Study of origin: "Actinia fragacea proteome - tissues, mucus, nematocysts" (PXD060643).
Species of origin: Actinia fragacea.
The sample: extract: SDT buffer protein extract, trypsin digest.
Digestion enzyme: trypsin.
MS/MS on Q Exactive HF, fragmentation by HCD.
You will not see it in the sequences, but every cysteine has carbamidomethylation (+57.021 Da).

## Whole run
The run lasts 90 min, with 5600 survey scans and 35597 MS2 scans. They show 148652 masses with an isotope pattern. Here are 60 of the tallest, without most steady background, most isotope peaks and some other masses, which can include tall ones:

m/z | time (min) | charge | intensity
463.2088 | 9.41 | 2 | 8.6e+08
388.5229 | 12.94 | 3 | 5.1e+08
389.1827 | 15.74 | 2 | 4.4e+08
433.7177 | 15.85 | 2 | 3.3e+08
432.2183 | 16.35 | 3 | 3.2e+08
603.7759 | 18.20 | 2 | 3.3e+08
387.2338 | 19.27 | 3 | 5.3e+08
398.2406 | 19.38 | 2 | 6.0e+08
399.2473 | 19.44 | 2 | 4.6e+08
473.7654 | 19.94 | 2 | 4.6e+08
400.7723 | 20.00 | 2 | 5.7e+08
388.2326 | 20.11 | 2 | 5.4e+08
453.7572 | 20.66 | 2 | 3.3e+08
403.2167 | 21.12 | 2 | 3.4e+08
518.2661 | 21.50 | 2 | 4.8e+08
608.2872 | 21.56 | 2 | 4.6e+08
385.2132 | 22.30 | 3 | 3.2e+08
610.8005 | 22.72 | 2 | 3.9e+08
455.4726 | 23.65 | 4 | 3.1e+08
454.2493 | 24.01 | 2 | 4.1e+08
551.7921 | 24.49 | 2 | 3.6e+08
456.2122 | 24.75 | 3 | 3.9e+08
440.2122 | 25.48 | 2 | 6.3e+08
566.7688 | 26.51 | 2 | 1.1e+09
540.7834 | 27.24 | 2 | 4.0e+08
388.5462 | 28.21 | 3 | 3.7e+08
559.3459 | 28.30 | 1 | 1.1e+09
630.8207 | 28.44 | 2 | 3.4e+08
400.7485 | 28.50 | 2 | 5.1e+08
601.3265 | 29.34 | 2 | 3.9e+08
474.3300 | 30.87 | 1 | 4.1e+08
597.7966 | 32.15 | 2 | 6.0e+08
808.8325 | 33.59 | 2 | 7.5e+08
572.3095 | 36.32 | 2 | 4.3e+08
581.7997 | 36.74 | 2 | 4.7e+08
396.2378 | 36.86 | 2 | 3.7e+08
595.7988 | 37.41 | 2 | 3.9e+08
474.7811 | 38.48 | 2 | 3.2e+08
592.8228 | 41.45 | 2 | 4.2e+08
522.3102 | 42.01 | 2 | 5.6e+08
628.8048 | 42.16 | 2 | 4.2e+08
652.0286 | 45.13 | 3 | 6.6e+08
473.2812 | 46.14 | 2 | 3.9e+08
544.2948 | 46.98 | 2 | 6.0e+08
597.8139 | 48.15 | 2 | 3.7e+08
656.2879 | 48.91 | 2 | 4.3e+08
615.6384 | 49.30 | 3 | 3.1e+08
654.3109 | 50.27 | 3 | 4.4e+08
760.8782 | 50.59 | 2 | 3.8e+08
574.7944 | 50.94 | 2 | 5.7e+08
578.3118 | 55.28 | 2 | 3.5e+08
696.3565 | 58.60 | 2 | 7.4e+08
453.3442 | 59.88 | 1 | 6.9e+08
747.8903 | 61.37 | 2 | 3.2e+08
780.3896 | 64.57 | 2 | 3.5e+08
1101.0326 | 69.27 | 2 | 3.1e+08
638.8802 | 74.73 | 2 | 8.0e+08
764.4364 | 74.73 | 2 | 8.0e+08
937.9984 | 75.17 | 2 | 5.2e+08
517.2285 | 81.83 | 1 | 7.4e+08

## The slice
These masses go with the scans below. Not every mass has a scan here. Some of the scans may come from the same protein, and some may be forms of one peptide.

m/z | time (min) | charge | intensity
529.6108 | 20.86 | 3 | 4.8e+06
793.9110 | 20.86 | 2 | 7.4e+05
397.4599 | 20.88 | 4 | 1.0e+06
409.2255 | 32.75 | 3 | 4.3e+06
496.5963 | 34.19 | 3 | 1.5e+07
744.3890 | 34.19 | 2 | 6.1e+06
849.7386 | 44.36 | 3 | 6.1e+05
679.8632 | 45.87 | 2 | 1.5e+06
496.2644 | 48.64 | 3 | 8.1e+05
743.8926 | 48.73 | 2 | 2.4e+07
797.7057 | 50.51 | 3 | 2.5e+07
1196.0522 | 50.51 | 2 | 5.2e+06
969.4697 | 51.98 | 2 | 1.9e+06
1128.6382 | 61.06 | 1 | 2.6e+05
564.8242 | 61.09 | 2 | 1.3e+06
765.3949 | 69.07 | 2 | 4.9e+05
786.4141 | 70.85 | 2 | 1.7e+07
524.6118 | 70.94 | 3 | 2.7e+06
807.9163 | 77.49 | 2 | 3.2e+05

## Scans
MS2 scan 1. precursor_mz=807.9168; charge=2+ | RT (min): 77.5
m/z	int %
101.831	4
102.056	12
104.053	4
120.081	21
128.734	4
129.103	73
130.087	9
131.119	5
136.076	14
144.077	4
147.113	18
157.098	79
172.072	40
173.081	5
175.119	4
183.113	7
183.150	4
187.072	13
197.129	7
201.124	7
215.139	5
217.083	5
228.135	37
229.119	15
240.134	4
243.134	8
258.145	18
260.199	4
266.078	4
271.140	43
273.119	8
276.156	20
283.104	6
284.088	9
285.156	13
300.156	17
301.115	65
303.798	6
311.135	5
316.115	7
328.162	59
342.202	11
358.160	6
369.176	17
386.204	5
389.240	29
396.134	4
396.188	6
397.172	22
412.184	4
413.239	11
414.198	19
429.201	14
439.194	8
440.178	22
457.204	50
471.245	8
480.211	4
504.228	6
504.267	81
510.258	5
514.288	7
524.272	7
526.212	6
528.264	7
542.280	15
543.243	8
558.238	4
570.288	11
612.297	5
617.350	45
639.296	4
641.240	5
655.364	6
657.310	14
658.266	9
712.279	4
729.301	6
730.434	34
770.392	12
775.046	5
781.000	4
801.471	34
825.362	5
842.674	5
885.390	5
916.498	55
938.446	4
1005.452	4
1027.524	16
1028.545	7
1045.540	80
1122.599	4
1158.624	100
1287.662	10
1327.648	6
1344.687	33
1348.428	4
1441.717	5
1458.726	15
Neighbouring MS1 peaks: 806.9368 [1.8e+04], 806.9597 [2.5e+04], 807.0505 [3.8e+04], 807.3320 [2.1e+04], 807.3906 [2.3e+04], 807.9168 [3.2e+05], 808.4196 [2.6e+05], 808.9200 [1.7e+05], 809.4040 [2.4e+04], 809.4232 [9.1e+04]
Fragment ions: 147.113 [y1]; 276.156 [y2]; 389.240 [y3]; 504.267 [y4]; 617.350 [y5]; 730.434 [y6]; 801.471 [y7]; 916.498 [y8]; 1045.540 [y9]; 1158.624 [y10]; 1287.662 [y11]; 1344.687 [y12]; 1458.726 [y13]; 157.098 [b1]; 271.140 [b2]; 328.162 [b3]; 457.204 [b4]; 570.288 [b5]; 885.390 [b8]; 130.087 [y1-NH3]; 258.145 [y2-H2O]; 1027.524 [y9-H2O]; 1441.717 [y13-NH3]; 311.135 [b3-NH3]; 439.194 [b4-H2O]; 440.178 [b4-NH3]; 129.103 [a1]; 144.077 [int NG-CO]; 172.072 [int NG]; 187.072 [int GE]; 201.124 [int ID-CO]; 215.139 [int EL-CO]; 229.119 [int ID]; 243.134 [int EL]; 283.104 [int NGE-H2O]; 300.156 [int GEL]; 301.115 [int NGE]; 316.115 [int EDA]; 342.202 [int LID]; 358.160 [int LED]; 413.239 [int DALI]; 414.198 [int NGEL]; 429.201 [int GELE]; 471.245 [int IDLE]; 102.056 [immonium E]
Proposed sequence: (carb)-LNGELEDALIDLEK
How sure: 85%
Also possible: none

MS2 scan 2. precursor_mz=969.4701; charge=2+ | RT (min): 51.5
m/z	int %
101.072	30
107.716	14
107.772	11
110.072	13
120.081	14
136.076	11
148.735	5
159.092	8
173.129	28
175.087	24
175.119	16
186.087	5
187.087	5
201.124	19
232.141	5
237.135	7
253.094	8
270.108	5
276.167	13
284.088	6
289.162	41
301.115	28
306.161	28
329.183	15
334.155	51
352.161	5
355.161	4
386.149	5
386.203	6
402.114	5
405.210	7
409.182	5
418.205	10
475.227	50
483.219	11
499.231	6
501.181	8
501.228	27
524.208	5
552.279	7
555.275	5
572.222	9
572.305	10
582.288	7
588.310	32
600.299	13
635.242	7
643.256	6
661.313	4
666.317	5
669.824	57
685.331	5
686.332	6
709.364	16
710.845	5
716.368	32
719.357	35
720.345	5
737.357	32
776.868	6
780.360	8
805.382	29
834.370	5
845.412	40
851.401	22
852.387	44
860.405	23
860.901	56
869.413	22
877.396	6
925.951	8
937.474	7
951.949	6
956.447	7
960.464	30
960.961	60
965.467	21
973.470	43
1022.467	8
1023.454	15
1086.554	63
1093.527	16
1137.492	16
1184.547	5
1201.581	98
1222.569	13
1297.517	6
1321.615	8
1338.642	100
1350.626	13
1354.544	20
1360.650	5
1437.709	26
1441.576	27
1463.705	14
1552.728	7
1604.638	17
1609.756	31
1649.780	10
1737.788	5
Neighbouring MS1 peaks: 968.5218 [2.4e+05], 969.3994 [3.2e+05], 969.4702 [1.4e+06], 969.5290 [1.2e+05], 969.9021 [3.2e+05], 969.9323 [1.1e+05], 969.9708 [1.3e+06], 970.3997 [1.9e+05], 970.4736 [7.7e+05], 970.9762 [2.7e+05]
Fragment ions: 175.119 [y1]; 232.141 [y2]; 289.162 [y3]; 418.205 [y4]; 475.227 [y5]; 588.310 [y6]; 716.368 [y7]; 845.412 [y8]; 973.470 [y9]; 1086.554 [y10]; 1201.581 [y11]; 1338.642 [y12]; 669.824 [y12++]; 1437.709 [y13]; 719.357 [y13++]; 1552.728 [y14]; 776.868 [y14++]; 1609.756 [y15]; 805.382 [y15++]; 869.413 [y16++]; 925.951 [y17++]; 201.124 [b2]; 329.183 [b3]; 386.203 [b4]; 501.228 [b5]; 600.299 [b6]; 737.357 [b7]; 852.387 [b8]; 965.467 [b9]; 1093.527 [b10]; 1222.569 [b11]; 1350.626 [b12]; 1463.705 [b13]; 1649.780 [b15]; 956.447 [y9-NH3]; 1184.547 [y11-NH3]; 1321.615 [y12-NH3]; 661.313 [y12-NH3++]; 710.845 [y13-NH3++]; 860.405 [y16-H2O++]; 860.901 [y16-NH3++]; 483.219 [b5-H2O]; 582.288 [b6-H2O]; 834.370 [b8-H2O]; 173.129 [a2]; 572.305 [a6]; 709.364 [a7]; 937.474 [a9]; 960.464 [prec-H2O++]; 960.961 [prec-NH3++]; 186.087 [int QG]; 237.135 [int VH]; 253.094 [int HD]; 301.115 [int QGD]; 352.161 [int DVH]; 409.182 [int GDVH]; 101.072 [immonium Q]; 110.072 [immonium H]
Proposed sequence: SLQGDVHDLQEQLGEGGR
How sure: 99%
Also possible: none

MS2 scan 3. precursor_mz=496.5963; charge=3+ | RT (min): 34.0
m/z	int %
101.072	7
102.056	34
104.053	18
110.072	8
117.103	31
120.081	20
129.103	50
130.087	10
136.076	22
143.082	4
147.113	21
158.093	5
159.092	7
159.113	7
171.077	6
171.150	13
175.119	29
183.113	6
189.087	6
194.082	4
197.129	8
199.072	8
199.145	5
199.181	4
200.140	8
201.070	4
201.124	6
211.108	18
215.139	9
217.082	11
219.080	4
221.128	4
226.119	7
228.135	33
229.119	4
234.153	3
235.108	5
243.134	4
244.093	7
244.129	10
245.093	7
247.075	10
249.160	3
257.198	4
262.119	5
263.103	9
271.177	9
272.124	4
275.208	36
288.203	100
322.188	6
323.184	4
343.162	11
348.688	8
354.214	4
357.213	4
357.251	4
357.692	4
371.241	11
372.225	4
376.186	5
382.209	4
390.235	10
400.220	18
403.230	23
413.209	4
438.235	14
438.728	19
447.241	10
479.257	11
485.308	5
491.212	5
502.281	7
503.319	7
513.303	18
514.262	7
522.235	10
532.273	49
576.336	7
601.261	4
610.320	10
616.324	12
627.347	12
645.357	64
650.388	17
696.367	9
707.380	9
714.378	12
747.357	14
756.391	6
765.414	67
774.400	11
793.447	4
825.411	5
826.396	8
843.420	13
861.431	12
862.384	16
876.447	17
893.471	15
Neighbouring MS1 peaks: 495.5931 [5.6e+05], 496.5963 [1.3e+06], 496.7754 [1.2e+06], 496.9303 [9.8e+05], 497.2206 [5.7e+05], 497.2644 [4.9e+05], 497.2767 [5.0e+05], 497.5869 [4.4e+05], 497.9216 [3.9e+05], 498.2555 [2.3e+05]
Fragment ions: 175.119 [y1]; 288.203 [y2]; 403.230 [y3]; 532.273 [y4]; 645.357 [y5]; 323.184 [y5++]; 774.400 [y6]; 861.431 [y7]; 200.140 [b2]; 271.177 [b3]; 400.220 [b4]; 513.303 [b5]; 627.347 [b6]; 714.378 [b7]; 357.692 [b7++]; 843.420 [b8]; 158.093 [y1-NH3]; 514.262 [y4-H2O]; 756.391 [y6-H2O]; 183.113 [b2-NH3]; 382.209 [b4-H2O]; 610.320 [b6-NH3]; 696.367 [b7-H2O]; 348.688 [b7-H2O++]; 825.411 [b8-H2O]; 826.396 [b8-NH3]; 413.209 [b8-H2O++]; 372.225 [a4]; 485.308 [a5]; 272.124 [int AAE]; 102.056 [immonium E]
Proposed sequence: KAAELNSELEDLR
How sure: 99%
Also possible: none

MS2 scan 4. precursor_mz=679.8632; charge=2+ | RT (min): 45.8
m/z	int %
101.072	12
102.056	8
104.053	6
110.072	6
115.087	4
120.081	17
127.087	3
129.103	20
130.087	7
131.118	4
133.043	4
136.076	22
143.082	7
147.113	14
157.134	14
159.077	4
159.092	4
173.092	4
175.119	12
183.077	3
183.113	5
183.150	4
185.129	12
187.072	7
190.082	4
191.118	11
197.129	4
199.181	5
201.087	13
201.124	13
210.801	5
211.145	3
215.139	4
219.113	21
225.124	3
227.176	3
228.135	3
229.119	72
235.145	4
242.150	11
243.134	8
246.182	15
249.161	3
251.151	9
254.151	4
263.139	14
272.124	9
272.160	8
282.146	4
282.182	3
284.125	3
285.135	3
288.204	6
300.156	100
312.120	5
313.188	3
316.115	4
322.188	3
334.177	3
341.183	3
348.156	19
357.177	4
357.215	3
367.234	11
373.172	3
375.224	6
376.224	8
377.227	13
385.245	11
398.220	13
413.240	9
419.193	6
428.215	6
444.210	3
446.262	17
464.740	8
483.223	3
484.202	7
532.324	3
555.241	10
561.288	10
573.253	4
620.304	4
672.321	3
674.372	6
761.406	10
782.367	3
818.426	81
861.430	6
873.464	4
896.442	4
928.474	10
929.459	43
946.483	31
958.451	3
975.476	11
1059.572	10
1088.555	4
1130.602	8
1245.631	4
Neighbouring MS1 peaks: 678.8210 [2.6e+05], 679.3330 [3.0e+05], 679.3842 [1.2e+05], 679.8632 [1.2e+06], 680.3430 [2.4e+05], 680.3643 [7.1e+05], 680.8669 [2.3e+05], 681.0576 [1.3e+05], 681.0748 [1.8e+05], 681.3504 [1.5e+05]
Fragment ions: 147.113 [y1]; 246.182 [y2]; 375.224 [y3]; 446.262 [y4]; 561.288 [y5]; 674.372 [y6]; 761.406 [y7]; 818.426 [y8]; 946.483 [y9]; 1059.572 [y10]; 1130.602 [y11]; 1245.631 [y12]; 229.119 [b2]; 300.156 [b3]; 413.240 [b4]; 129.103 [y1-H2O]; 130.087 [y1-NH3]; 357.215 [y3-H2O]; 928.474 [y9-H2O]; 929.459 [y9-NH3]; 464.740 [y9-H2O++]; 282.146 [b3-H2O]; 896.442 [b9-NH3]; 201.124 [a2]; 272.160 [a3]; 385.245 [a4]; 157.134 [int AL-CO]; 159.077 [int DA-CO]; 173.092 [int AE-CO]; 183.077 [int AE-H2O]; 185.129 [int AL]; 187.072 [int DA]; 201.087 [int AE]; 242.150 [int LQ]; 313.188 [int ALQ]; 316.115 [int DAE]; 373.172 [int GSLD]; 428.215 [int DALQ]; 101.072 [immonium Q]; 102.056 [immonium E]
Proposed sequence: LDALQGSLDAEVK
How sure: 99%
Also possible: none

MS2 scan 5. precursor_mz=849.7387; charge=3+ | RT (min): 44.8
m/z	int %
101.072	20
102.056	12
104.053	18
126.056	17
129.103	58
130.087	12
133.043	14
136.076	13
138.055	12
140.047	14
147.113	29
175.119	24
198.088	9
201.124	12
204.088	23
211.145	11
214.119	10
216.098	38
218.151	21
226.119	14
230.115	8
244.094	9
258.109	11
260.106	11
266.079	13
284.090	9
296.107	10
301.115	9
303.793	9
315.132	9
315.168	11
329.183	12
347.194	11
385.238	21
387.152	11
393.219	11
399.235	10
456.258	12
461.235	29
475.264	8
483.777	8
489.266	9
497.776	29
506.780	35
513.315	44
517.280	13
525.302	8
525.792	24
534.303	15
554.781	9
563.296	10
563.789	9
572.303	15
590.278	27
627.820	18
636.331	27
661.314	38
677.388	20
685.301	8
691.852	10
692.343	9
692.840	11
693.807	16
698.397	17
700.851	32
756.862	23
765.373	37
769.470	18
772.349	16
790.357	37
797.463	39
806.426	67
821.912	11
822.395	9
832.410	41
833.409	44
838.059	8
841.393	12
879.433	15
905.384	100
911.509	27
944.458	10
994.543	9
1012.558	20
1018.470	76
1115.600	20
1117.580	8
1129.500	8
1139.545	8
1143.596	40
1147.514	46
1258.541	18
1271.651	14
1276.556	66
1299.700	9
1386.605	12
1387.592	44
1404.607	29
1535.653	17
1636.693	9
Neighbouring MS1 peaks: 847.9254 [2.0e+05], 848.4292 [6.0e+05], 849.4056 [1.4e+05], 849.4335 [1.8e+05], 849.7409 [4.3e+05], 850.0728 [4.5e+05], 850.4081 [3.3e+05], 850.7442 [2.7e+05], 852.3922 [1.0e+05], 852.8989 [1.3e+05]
Fragment ions: 147.113 [y1]; 218.151 [y2]; 347.194 [y3]; 461.235 [y4]; 590.278 [y5]; 661.314 [y6]; 790.357 [y7]; 905.384 [y8]; 1018.470 [y9]; 1147.514 [y10]; 1276.556 [y11]; 1404.607 [y12]; 1535.653 [y13]; 1636.693 [y14]; 513.315 [b4]; 698.397 [b6]; 797.463 [b7]; 399.235 [b7++]; 911.509 [b8]; 456.258 [b8++]; 1012.558 [b9]; 506.780 [b9++]; 1143.596 [b10]; 572.303 [b10++]; 1271.651 [b11]; 636.331 [b11++]; 700.851 [b12++]; 765.373 [b13++]; 821.912 [b14++]; 879.433 [b15++]; 129.103 [y1-H2O]; 130.087 [y1-NH3]; 201.124 [y2-NH3]; 329.183 [y3-H2O]; 772.349 [y7-H2O]; 1129.500 [y10-H2O]; 1258.541 [y11-H2O]; 1386.605 [y12-H2O]; 1387.592 [y12-NH3]; 693.807 [y12-H2O++]; 994.543 [b9-H2O]; 497.776 [b9-H2O++]; 563.296 [b10-H2O++]; 563.789 [b10-NH3++]; 627.820 [b11-NH3++]; 691.852 [b12-H2O++]; 692.343 [b12-NH3++]; 756.862 [b13-NH3++]; 769.470 [a7]; 1115.600 [a10]; 198.088 [int NT-H2O]; 214.119 [int VN]; 216.098 [int NT]; 230.115 [int QE-CO]; 244.094 [int EN]; 258.109 [int QE]; 260.106 [int MQ]; 301.115 [int DGQ]; 315.132 [int AEN]; 315.168 [int VNT]; 387.152 [int QEE]; 101.072 [immonium Q]; 102.056 [immonium E]; 104.053 [immonium M]; 692.840 [b12-NH3++ iso1]
Proposed sequence: RKLDGQVNTMQEELDEAENEAK
How sure: 99%
Also possible: none

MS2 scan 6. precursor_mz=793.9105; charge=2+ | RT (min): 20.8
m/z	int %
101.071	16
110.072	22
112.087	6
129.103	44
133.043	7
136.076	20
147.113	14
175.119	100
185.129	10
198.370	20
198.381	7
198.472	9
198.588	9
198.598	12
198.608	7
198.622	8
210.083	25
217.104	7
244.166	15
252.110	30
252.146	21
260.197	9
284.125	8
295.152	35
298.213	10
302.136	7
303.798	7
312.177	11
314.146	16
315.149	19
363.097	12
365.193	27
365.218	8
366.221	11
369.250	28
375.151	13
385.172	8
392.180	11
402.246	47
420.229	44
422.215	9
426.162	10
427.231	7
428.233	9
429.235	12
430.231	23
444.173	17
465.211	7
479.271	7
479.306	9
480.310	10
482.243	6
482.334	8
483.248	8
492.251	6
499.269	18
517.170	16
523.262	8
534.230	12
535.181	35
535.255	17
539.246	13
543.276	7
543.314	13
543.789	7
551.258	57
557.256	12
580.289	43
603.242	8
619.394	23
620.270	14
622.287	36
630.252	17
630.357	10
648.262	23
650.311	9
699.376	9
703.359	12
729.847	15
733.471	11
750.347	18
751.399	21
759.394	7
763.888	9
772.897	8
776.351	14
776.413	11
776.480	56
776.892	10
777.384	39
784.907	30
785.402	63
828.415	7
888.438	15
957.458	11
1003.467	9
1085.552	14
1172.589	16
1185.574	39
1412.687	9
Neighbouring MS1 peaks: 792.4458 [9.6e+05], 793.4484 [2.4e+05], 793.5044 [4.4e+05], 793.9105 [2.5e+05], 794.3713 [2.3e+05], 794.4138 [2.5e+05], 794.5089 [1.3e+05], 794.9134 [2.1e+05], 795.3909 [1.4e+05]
Fragment ions: 175.119 [y1]; 402.246 [y3]; 630.357 [y5]; 759.394 [y6]; 888.438 [y7]; 1003.467 [y8]; 580.289 [y9++]; 699.376 [b6]; 828.415 [b7]; 957.458 [b8]; 1185.574 [b10]; 650.311 [b11++]; 1412.687 [b12]; 499.269 [y4-H2O]; 784.907 [prec-H2O++]; 785.402 [prec-NH3++]; 112.087 [immonium R-NH3]
Proposed sequence: KLADRDEEIDNLR
How sure: 99%
Also possible: none

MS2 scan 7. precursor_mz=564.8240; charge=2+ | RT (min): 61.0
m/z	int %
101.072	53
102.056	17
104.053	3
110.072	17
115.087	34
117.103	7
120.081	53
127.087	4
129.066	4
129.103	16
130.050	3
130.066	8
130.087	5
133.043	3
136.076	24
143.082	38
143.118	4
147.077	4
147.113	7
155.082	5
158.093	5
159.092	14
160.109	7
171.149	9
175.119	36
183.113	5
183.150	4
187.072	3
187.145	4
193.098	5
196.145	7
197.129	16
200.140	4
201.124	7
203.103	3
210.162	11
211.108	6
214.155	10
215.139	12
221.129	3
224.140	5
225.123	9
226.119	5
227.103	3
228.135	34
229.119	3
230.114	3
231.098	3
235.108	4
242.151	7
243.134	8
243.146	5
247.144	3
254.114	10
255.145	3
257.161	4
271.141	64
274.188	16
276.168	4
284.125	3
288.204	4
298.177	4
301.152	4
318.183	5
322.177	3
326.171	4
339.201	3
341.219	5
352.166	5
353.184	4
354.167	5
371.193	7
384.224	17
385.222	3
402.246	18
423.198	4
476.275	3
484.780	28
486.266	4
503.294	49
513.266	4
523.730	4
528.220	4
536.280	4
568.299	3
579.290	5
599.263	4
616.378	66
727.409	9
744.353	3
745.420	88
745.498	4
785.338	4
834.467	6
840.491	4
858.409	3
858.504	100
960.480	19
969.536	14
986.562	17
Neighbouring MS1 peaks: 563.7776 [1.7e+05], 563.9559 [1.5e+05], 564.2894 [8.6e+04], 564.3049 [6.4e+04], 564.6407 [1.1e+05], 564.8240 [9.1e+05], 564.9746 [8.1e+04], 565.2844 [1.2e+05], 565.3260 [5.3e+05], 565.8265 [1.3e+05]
Fragment ions: 175.119 [y1]; 274.188 [y2]; 402.246 [y3]; 503.294 [y4]; 616.378 [y5]; 745.420 [y6]; 858.504 [y7]; 986.562 [y8]; 143.082 [b1]; 271.141 [b2]; 384.224 [b3]; 513.266 [b4]; 158.093 [y1-NH3]; 257.161 [y2-NH3]; 385.222 [y3-NH3]; 486.266 [y4-NH3]; 840.491 [y7-H2O]; 969.536 [y8-NH3]; 484.780 [y8-H2O++]; 254.114 [b2-NH3]; 115.087 [a1]; 243.146 [a2]; 187.145 [int LT-CO]; 197.129 [int LT-H2O]; 200.140 [int QV-CO]; 214.155 [int QL-CO]; 215.139 [int LT]; 225.123 [int LE-H2O]; 228.135 [int QV]; 230.114 [int TQ]; 242.151 [int QL]; 243.134 [int LE]; 353.184 [int QLE-H2O]; 371.193 [int QLE]; 101.072 [immonium Q]; 102.056 [immonium E]
Proposed sequence: (carb)-VQLELTQVR
How sure: 85%
Also possible: none

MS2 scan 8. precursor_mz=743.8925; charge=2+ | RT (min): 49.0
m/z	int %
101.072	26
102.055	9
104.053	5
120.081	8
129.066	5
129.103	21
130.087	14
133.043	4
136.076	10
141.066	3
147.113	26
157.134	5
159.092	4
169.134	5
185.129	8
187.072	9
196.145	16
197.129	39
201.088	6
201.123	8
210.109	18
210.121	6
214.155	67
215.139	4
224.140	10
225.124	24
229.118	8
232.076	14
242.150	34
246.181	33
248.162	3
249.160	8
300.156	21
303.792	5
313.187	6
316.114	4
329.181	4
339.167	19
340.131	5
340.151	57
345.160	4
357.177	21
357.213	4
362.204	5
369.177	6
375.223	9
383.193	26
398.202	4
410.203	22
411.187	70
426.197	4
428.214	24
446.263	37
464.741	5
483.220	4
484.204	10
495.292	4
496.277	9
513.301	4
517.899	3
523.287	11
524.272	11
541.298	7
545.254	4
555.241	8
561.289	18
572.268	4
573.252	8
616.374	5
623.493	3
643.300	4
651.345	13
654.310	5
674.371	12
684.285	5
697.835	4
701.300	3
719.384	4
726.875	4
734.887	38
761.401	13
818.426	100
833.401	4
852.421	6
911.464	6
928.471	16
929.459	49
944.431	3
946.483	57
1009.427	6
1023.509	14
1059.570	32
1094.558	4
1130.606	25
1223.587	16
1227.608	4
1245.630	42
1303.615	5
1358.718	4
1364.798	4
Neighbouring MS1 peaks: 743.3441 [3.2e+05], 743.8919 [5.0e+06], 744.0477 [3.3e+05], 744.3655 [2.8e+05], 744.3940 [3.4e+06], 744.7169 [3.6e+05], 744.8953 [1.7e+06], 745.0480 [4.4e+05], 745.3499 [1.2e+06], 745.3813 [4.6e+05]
Compared with scan 4, the neutral mass is about 128.06 Da heavier. Shared peaks include scan 4's y5, y6, y7, y8, y9, y10, y11 and y12. Shifted by that mass: that scan's b2 to 357.177 (b3 here), b3 to 428.214 (b4 here), b4 to 541.298 (b5 here).
Fragment ions: 147.113 [y1]; 246.181 [y2]; 375.223 [y3]; 446.263 [y4]; 561.289 [y5]; 674.371 [y6]; 761.401 [y7]; 818.426 [y8]; 946.483 [y9]; 1059.570 [y10]; 1130.606 [y11]; 1245.630 [y12]; 1358.718 [y13]; 242.150 [b2]; 357.177 [b3]; 428.214 [b4]; 541.298 [b5]; 129.103 [y1-H2O]; 130.087 [y1-NH3]; 357.213 [y3-H2O]; 928.471 [y9-H2O]; 929.459 [y9-NH3]; 464.741 [y9-H2O++]; 224.140 [b2-H2O]; 225.124 [b2-NH3]; 339.167 [b3-H2O]; 340.151 [b3-NH3]; 410.203 [b4-H2O]; 411.187 [b4-NH3]; 523.287 [b5-H2O]; 524.272 [b5-NH3]; 651.345 [b6-H2O]; 1023.509 [b10-H2O]; 1094.558 [b11-H2O]; 1223.587 [b12-H2O]; 101.072 [a1]; 214.155 [a2]; 329.181 [a3]; 513.301 [a5]; 734.887 [prec-H2O++]; 157.134 [int AL-CO]; 185.129 [int AL]; 187.072 [int DA]; 201.088 [int AE]; 201.123 [int SL]; 229.118 [int LD]; 300.156 [int LDA]; 313.187 [int ALQ]; 316.114 [int DAE]; 102.055 [immonium E]
Proposed sequence: QLDALQGSLDAEVK
How sure: 99%
Also possible: none

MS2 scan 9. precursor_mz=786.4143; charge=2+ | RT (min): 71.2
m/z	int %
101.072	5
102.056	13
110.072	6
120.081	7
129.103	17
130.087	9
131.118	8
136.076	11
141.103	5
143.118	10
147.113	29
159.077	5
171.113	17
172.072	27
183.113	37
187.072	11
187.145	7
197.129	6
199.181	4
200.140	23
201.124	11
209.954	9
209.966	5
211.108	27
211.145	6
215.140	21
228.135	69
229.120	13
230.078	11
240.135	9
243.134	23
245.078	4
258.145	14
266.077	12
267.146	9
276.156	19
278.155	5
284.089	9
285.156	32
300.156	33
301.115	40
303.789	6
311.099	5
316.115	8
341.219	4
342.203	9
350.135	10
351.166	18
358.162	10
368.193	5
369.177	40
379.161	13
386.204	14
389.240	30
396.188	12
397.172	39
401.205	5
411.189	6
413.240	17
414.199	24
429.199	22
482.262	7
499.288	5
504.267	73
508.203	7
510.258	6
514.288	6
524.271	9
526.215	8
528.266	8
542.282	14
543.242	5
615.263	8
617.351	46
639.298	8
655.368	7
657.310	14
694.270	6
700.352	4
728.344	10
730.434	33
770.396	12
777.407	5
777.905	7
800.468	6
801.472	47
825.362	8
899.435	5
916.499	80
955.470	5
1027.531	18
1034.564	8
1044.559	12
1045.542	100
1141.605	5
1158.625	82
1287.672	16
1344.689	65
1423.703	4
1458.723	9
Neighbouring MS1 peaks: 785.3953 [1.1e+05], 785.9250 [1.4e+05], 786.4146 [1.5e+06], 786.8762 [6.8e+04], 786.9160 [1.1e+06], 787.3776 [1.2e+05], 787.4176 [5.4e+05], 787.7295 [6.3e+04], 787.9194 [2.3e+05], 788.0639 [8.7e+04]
Compared with scan 1, the neutral mass is about 43.00 Da lighter. The peaks in common include scan 1's y6, y7, y8, y9, y10, y11, y12 and y13. Moved by the same mass: scan 1's b2 to 228.135, b3 to 285.156, b4 to 414.199.
Fragment ions: 147.113 [y1]; 276.156 [y2]; 389.240 [y3]; 504.267 [y4]; 617.351 [y5]; 730.434 [y6]; 801.472 [y7]; 916.499 [y8]; 1045.542 [y9]; 1158.625 [y10]; 1287.672 [y11]; 1344.689 [y12]; 1458.723 [y13]; 228.135 [b2]; 285.156 [b3]; 414.199 [b4]; 955.470 [b9]; 129.103 [y1-H2O]; 130.087 [y1-NH3]; 258.145 [y2-H2O]; 1027.531 [y9-H2O]; 1141.605 [y10-NH3]; 211.108 [b2-NH3]; 267.146 [b3-H2O]; 396.188 [b4-H2O]; 397.172 [b4-NH3]; 510.258 [b5-NH3]; 639.298 [b6-NH3]; 825.362 [b8-NH3]; 200.140 [a2]; 386.204 [a4]; 777.407 [prec-H2O++]; 777.905 [prec-NH3++]; 159.077 [int GE-CO]; 172.072 [int NG]; 187.072 [int GE]; 201.124 [int ID-CO]; 215.140 [int EL-CO]; 229.120 [int ID]; 243.134 [int EL]; 245.078 [int ED]; 300.156 [int GEL]; 301.115 [int NGE]; 316.115 [int EDA]; 342.203 [int LID]; 358.162 [int LED]; 413.240 [int DALI]; 429.199 [int GELE]; 102.056 [immonium E]
Proposed sequence: LNGELEDALIDLEK
How sure: 99%
Also possible: none

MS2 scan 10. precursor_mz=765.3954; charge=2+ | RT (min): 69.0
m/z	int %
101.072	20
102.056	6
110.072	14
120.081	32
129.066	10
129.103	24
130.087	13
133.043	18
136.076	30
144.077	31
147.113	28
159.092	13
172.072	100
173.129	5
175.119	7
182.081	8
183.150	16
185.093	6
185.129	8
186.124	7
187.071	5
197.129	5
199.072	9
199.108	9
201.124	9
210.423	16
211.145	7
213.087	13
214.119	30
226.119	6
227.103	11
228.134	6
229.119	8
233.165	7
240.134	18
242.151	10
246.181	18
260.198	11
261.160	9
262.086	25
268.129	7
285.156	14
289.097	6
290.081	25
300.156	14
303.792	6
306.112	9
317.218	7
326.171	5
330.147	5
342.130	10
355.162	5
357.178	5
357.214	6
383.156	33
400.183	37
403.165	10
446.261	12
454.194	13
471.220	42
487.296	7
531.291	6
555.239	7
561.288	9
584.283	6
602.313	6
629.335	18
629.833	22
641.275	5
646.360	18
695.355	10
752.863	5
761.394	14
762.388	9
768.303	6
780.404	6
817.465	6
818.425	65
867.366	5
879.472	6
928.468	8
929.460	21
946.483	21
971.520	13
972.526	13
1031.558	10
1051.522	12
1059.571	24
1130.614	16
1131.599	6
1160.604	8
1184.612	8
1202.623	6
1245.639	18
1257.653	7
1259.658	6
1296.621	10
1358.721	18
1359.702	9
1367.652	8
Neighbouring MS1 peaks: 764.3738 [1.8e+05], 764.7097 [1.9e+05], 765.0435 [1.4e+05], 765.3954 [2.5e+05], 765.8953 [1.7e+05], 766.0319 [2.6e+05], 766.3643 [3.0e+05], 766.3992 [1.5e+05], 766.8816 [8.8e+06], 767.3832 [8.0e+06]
Relative to scan 8, this peptide measures about 43.01 Da heavier. Recurring here: scan 8's y4, y5, y8, y9, y10, y11, y12 and y13. Shifted by that mass: that scan's b2 to 285.156, b3 to 400.183, b4 to 471.220.
Fragment ions: 147.113 [y1]; 246.181 [y2]; 446.261 [y4]; 561.288 [y5]; 818.425 [y8]; 946.483 [y9]; 1059.571 [y10]; 1130.614 [y11]; 1245.639 [y12]; 1358.721 [y13]; 172.072 [b1]; 285.156 [b2]; 400.183 [b3]; 471.220 [b4]; 129.103 [y1-H2O]; 130.087 [y1-NH3]; 357.214 [y3-H2O]; 928.468 [y9-H2O]; 929.460 [y9-NH3]; 268.129 [b2-NH3]; 383.156 [b3-NH3]; 454.194 [b4-NH3]; 144.077 [a1]; 173.129 [int SL-CO]; 185.129 [int AL]; 187.071 [int DA]; 201.124 [int SL]; 229.119 [int LD]; 242.151 [int LQ]; 300.156 [int LDA]; 101.072 [immonium Q]; 102.056 [immonium E]
Proposed sequence: (carb)-QLDALQGSLDAEVK
How sure: 90%
Also possible: none

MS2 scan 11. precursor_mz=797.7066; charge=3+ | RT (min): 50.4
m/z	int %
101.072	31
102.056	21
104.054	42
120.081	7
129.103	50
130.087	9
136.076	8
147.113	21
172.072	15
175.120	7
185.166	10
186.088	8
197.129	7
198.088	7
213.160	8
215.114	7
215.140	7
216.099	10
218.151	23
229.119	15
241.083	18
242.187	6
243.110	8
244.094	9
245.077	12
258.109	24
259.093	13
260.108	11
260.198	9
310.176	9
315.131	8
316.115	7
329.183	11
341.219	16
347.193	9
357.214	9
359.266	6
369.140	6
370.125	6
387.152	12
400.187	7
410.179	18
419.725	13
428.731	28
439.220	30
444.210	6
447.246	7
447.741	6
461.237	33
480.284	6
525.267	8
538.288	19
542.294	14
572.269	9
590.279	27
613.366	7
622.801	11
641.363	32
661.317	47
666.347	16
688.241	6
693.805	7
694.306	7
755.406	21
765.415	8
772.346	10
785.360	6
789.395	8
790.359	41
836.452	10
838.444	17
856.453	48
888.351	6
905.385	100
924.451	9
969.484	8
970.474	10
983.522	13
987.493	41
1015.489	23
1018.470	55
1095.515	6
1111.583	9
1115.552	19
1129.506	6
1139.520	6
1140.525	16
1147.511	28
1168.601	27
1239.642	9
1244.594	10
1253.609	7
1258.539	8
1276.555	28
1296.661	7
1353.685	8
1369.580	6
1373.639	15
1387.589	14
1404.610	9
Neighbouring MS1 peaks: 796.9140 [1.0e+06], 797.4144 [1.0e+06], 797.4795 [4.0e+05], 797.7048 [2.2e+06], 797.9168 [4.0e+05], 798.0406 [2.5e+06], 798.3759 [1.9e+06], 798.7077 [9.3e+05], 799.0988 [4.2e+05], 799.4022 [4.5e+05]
Relative to scan 5, the neutral mass is about 156.10 Da lighter. Shared peaks include that scan's y5, y6, y7, y8, y9, y10, y11 and y12. Shifted by that mass: scan 5's b4 to 357.214 (b3 here), b6 to 542.294 (b5 here), b7 to 641.363 (b6 here), b8 to 755.406 (b7 here), b9 to 856.453 (b8 here).
Fragment ions: 147.113 [y1]; 218.151 [y2]; 347.193 [y3]; 461.237 [y4]; 590.279 [y5]; 661.317 [y6]; 790.359 [y7]; 905.385 [y8]; 1018.470 [y9]; 1147.511 [y10]; 1276.555 [y11]; 1404.610 [y12]; 242.187 [b2]; 357.214 [b3]; 542.294 [b5]; 641.363 [b6]; 755.406 [b7]; 856.453 [b8]; 428.731 [b8++]; 987.493 [b9]; 1115.552 [b10]; 1244.594 [b11]; 622.801 [b11++]; 1373.639 [b12]; 129.103 [y1-H2O]; 130.087 [y1-NH3]; 329.183 [y3-H2O]; 444.210 [y4-NH3]; 572.269 [y5-H2O]; 772.346 [y7-H2O]; 1129.506 [y10-H2O]; 1258.539 [y11-H2O]; 1387.589 [y12-NH3]; 693.805 [y12-H2O++]; 525.267 [b5-NH3]; 838.444 [b8-H2O]; 419.725 [b8-H2O++]; 969.484 [b9-H2O]; 970.474 [b9-NH3]; 613.366 [a6]; 186.088 [int GQ]; 198.088 [int NT-H2O]; 216.099 [int NT]; 229.119 [int LD]; 241.083 [int EE-H2O]; 244.094 [int EN]; 245.077 [int DE]; 258.109 [int QE]; 259.093 [int EE]; 260.108 [int MQ]; 315.131 [int AEN]; 316.115 [int DEA]; 369.140 [int QEE-H2O]; 387.152 [int QEE]; 400.187 [int DGQV]; 101.072 [immonium Q]; 102.056 [immonium E]; 104.054 [immonium M]; 694.306 [y12-H2O++ iso1]
Proposed sequence: KLDGQVNTMQEELDEAENEAK
How sure: 99%
Also possible: none

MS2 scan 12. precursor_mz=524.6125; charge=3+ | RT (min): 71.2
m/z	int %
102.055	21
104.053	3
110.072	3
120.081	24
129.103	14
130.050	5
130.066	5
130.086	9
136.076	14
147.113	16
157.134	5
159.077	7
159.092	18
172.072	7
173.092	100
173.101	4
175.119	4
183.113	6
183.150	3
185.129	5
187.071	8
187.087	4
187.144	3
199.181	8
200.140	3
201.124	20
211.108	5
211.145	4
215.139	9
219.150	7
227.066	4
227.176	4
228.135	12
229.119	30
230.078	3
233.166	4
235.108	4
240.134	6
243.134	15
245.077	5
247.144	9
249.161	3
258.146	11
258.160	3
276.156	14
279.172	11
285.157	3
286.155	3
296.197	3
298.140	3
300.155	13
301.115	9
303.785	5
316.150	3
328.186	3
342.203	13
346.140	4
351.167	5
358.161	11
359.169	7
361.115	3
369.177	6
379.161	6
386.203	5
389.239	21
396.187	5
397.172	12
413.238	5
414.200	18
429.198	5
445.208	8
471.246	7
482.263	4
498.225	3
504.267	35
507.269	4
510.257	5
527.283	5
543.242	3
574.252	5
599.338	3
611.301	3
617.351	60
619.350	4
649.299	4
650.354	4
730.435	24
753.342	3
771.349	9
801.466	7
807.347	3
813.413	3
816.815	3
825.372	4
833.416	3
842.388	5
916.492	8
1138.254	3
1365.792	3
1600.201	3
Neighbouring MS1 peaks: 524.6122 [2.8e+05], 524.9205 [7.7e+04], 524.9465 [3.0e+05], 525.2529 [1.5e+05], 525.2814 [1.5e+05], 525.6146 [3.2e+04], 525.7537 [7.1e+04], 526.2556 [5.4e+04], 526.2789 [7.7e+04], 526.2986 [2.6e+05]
Same neutral mass as scan 9, at another charge and at about the same time. Shared peaks include that scan's y1, y2, y3, y4, y5, y6, y7 and y8.
Fragment ions: 147.113 [y1]; 276.156 [y2]; 389.239 [y3]; 504.267 [y4]; 617.351 [y5]; 730.435 [y6]; 801.466 [y7]; 916.492 [y8]; 228.135 [b2]; 285.157 [b3]; 414.200 [b4]; 527.283 [b5]; 771.349 [b7]; 842.388 [b8]; 129.103 [y1-H2O]; 130.086 [y1-NH3]; 258.146 [y2-H2O]; 599.338 [y5-H2O]; 211.108 [b2-NH3]; 396.187 [b4-H2O]; 397.172 [b4-NH3]; 510.257 [b5-NH3]; 753.342 [b7-H2O]; 200.140 [a2]; 386.203 [a4]; 300.155 [int GEL]; 301.115 [int NGE]; 342.203 [int LID]; 358.161 [int LED]; 413.238 [int DALI]; 429.198 [int GELE]; 471.246 [int IDLE]; 102.055 [immonium E]
Proposed sequence: LNGELEDALIDLEK
How sure: 99%
Also possible: none

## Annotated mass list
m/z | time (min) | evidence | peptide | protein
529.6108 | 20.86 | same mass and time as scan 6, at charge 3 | KLADRDEEIDNLR | Myosin heavy chain, striated muscle-like isoform X1 (A0A6P8IE54)
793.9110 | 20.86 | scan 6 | KLADRDEEIDNLR | Myosin heavy chain, striated muscle-like isoform X1 (A0A6P8IE54)
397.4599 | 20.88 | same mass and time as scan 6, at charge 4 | KLADRDEEIDNLR | Myosin heavy chain, striated muscle-like isoform X1 (A0A6P8IE54)
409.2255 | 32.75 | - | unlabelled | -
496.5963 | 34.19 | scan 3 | KAAELNSELEDLR | Myosin heavy chain, striated muscle-like isoform X1 (A0A6P8IE54)
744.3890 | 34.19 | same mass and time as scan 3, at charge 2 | KAAELNSELEDLR | Myosin heavy chain, striated muscle-like isoform X1 (A0A6P8IE54)
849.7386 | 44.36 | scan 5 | RKLDGQVNTMQEELDEAENEAK | Myosin heavy chain, striated muscle-like isoform X1 (A0A6P8IE54)
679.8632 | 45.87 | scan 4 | LDALQGSLDAEVK | Myosin heavy chain, striated muscle-like isoform X1 (A0A6P8IE54)
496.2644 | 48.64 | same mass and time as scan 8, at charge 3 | QLDALQGSLDAEVK | Myosin heavy chain, striated muscle-like isoform X1 (A0A6P8IE54)
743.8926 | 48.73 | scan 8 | QLDALQGSLDAEVK | Myosin heavy chain, striated muscle-like isoform X1 (A0A6P8IE54)
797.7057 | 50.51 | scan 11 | KLDGQVNTMQEELDEAENEAK | Myosin heavy chain, striated muscle-like isoform X1 (A0A6P8IE54)
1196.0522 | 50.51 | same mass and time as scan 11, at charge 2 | KLDGQVNTMQEELDEAENEAK | Myosin heavy chain, striated muscle-like isoform X1 (A0A6P8IE54)
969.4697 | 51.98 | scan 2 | SLQGDVHDLQEQLGEGGR | Myosin heavy chain, striated muscle-like isoform X1 (A0A6P8IE54)
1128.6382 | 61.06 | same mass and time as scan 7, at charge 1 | (carb)-VQLELTQVR | Myosin heavy chain, striated muscle-like isoform X1 (A0A6P8IE54)
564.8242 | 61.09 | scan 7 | (carb)-VQLELTQVR | Myosin heavy chain, striated muscle-like isoform X1 (A0A6P8IE54)
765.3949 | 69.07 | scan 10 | (carb)-QLDALQGSLDAEVK | Myosin heavy chain, striated muscle-like isoform X1 (A0A6P8IE54)
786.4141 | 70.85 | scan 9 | LNGELEDALIDLEK | Myosin heavy chain, striated muscle-like isoform X1 (A0A6P8IE54)
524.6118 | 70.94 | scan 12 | LNGELEDALIDLEK | Myosin heavy chain, striated muscle-like isoform X1 (A0A6P8IE54)
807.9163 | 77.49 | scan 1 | (carb)-LNGELEDALIDLEK | Myosin heavy chain, striated muscle-like isoform X1 (A0A6P8IE54)

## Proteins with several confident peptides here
- Scans 1, 2, 3, 4, 5, 6, 7, 8, 9, 10, 11 and 12: 9 peptides of Myosin heavy chain, striated muscle-like isoform X1 (LOC116299520, A0A6P8IE54, Actinia tenebrosa). These scans cover residues 1411-1424, 1494-1511, 1551-1559, 1565-1577, 1583-1596, 1667-1679 and 1718-1739 of its 1948 residues.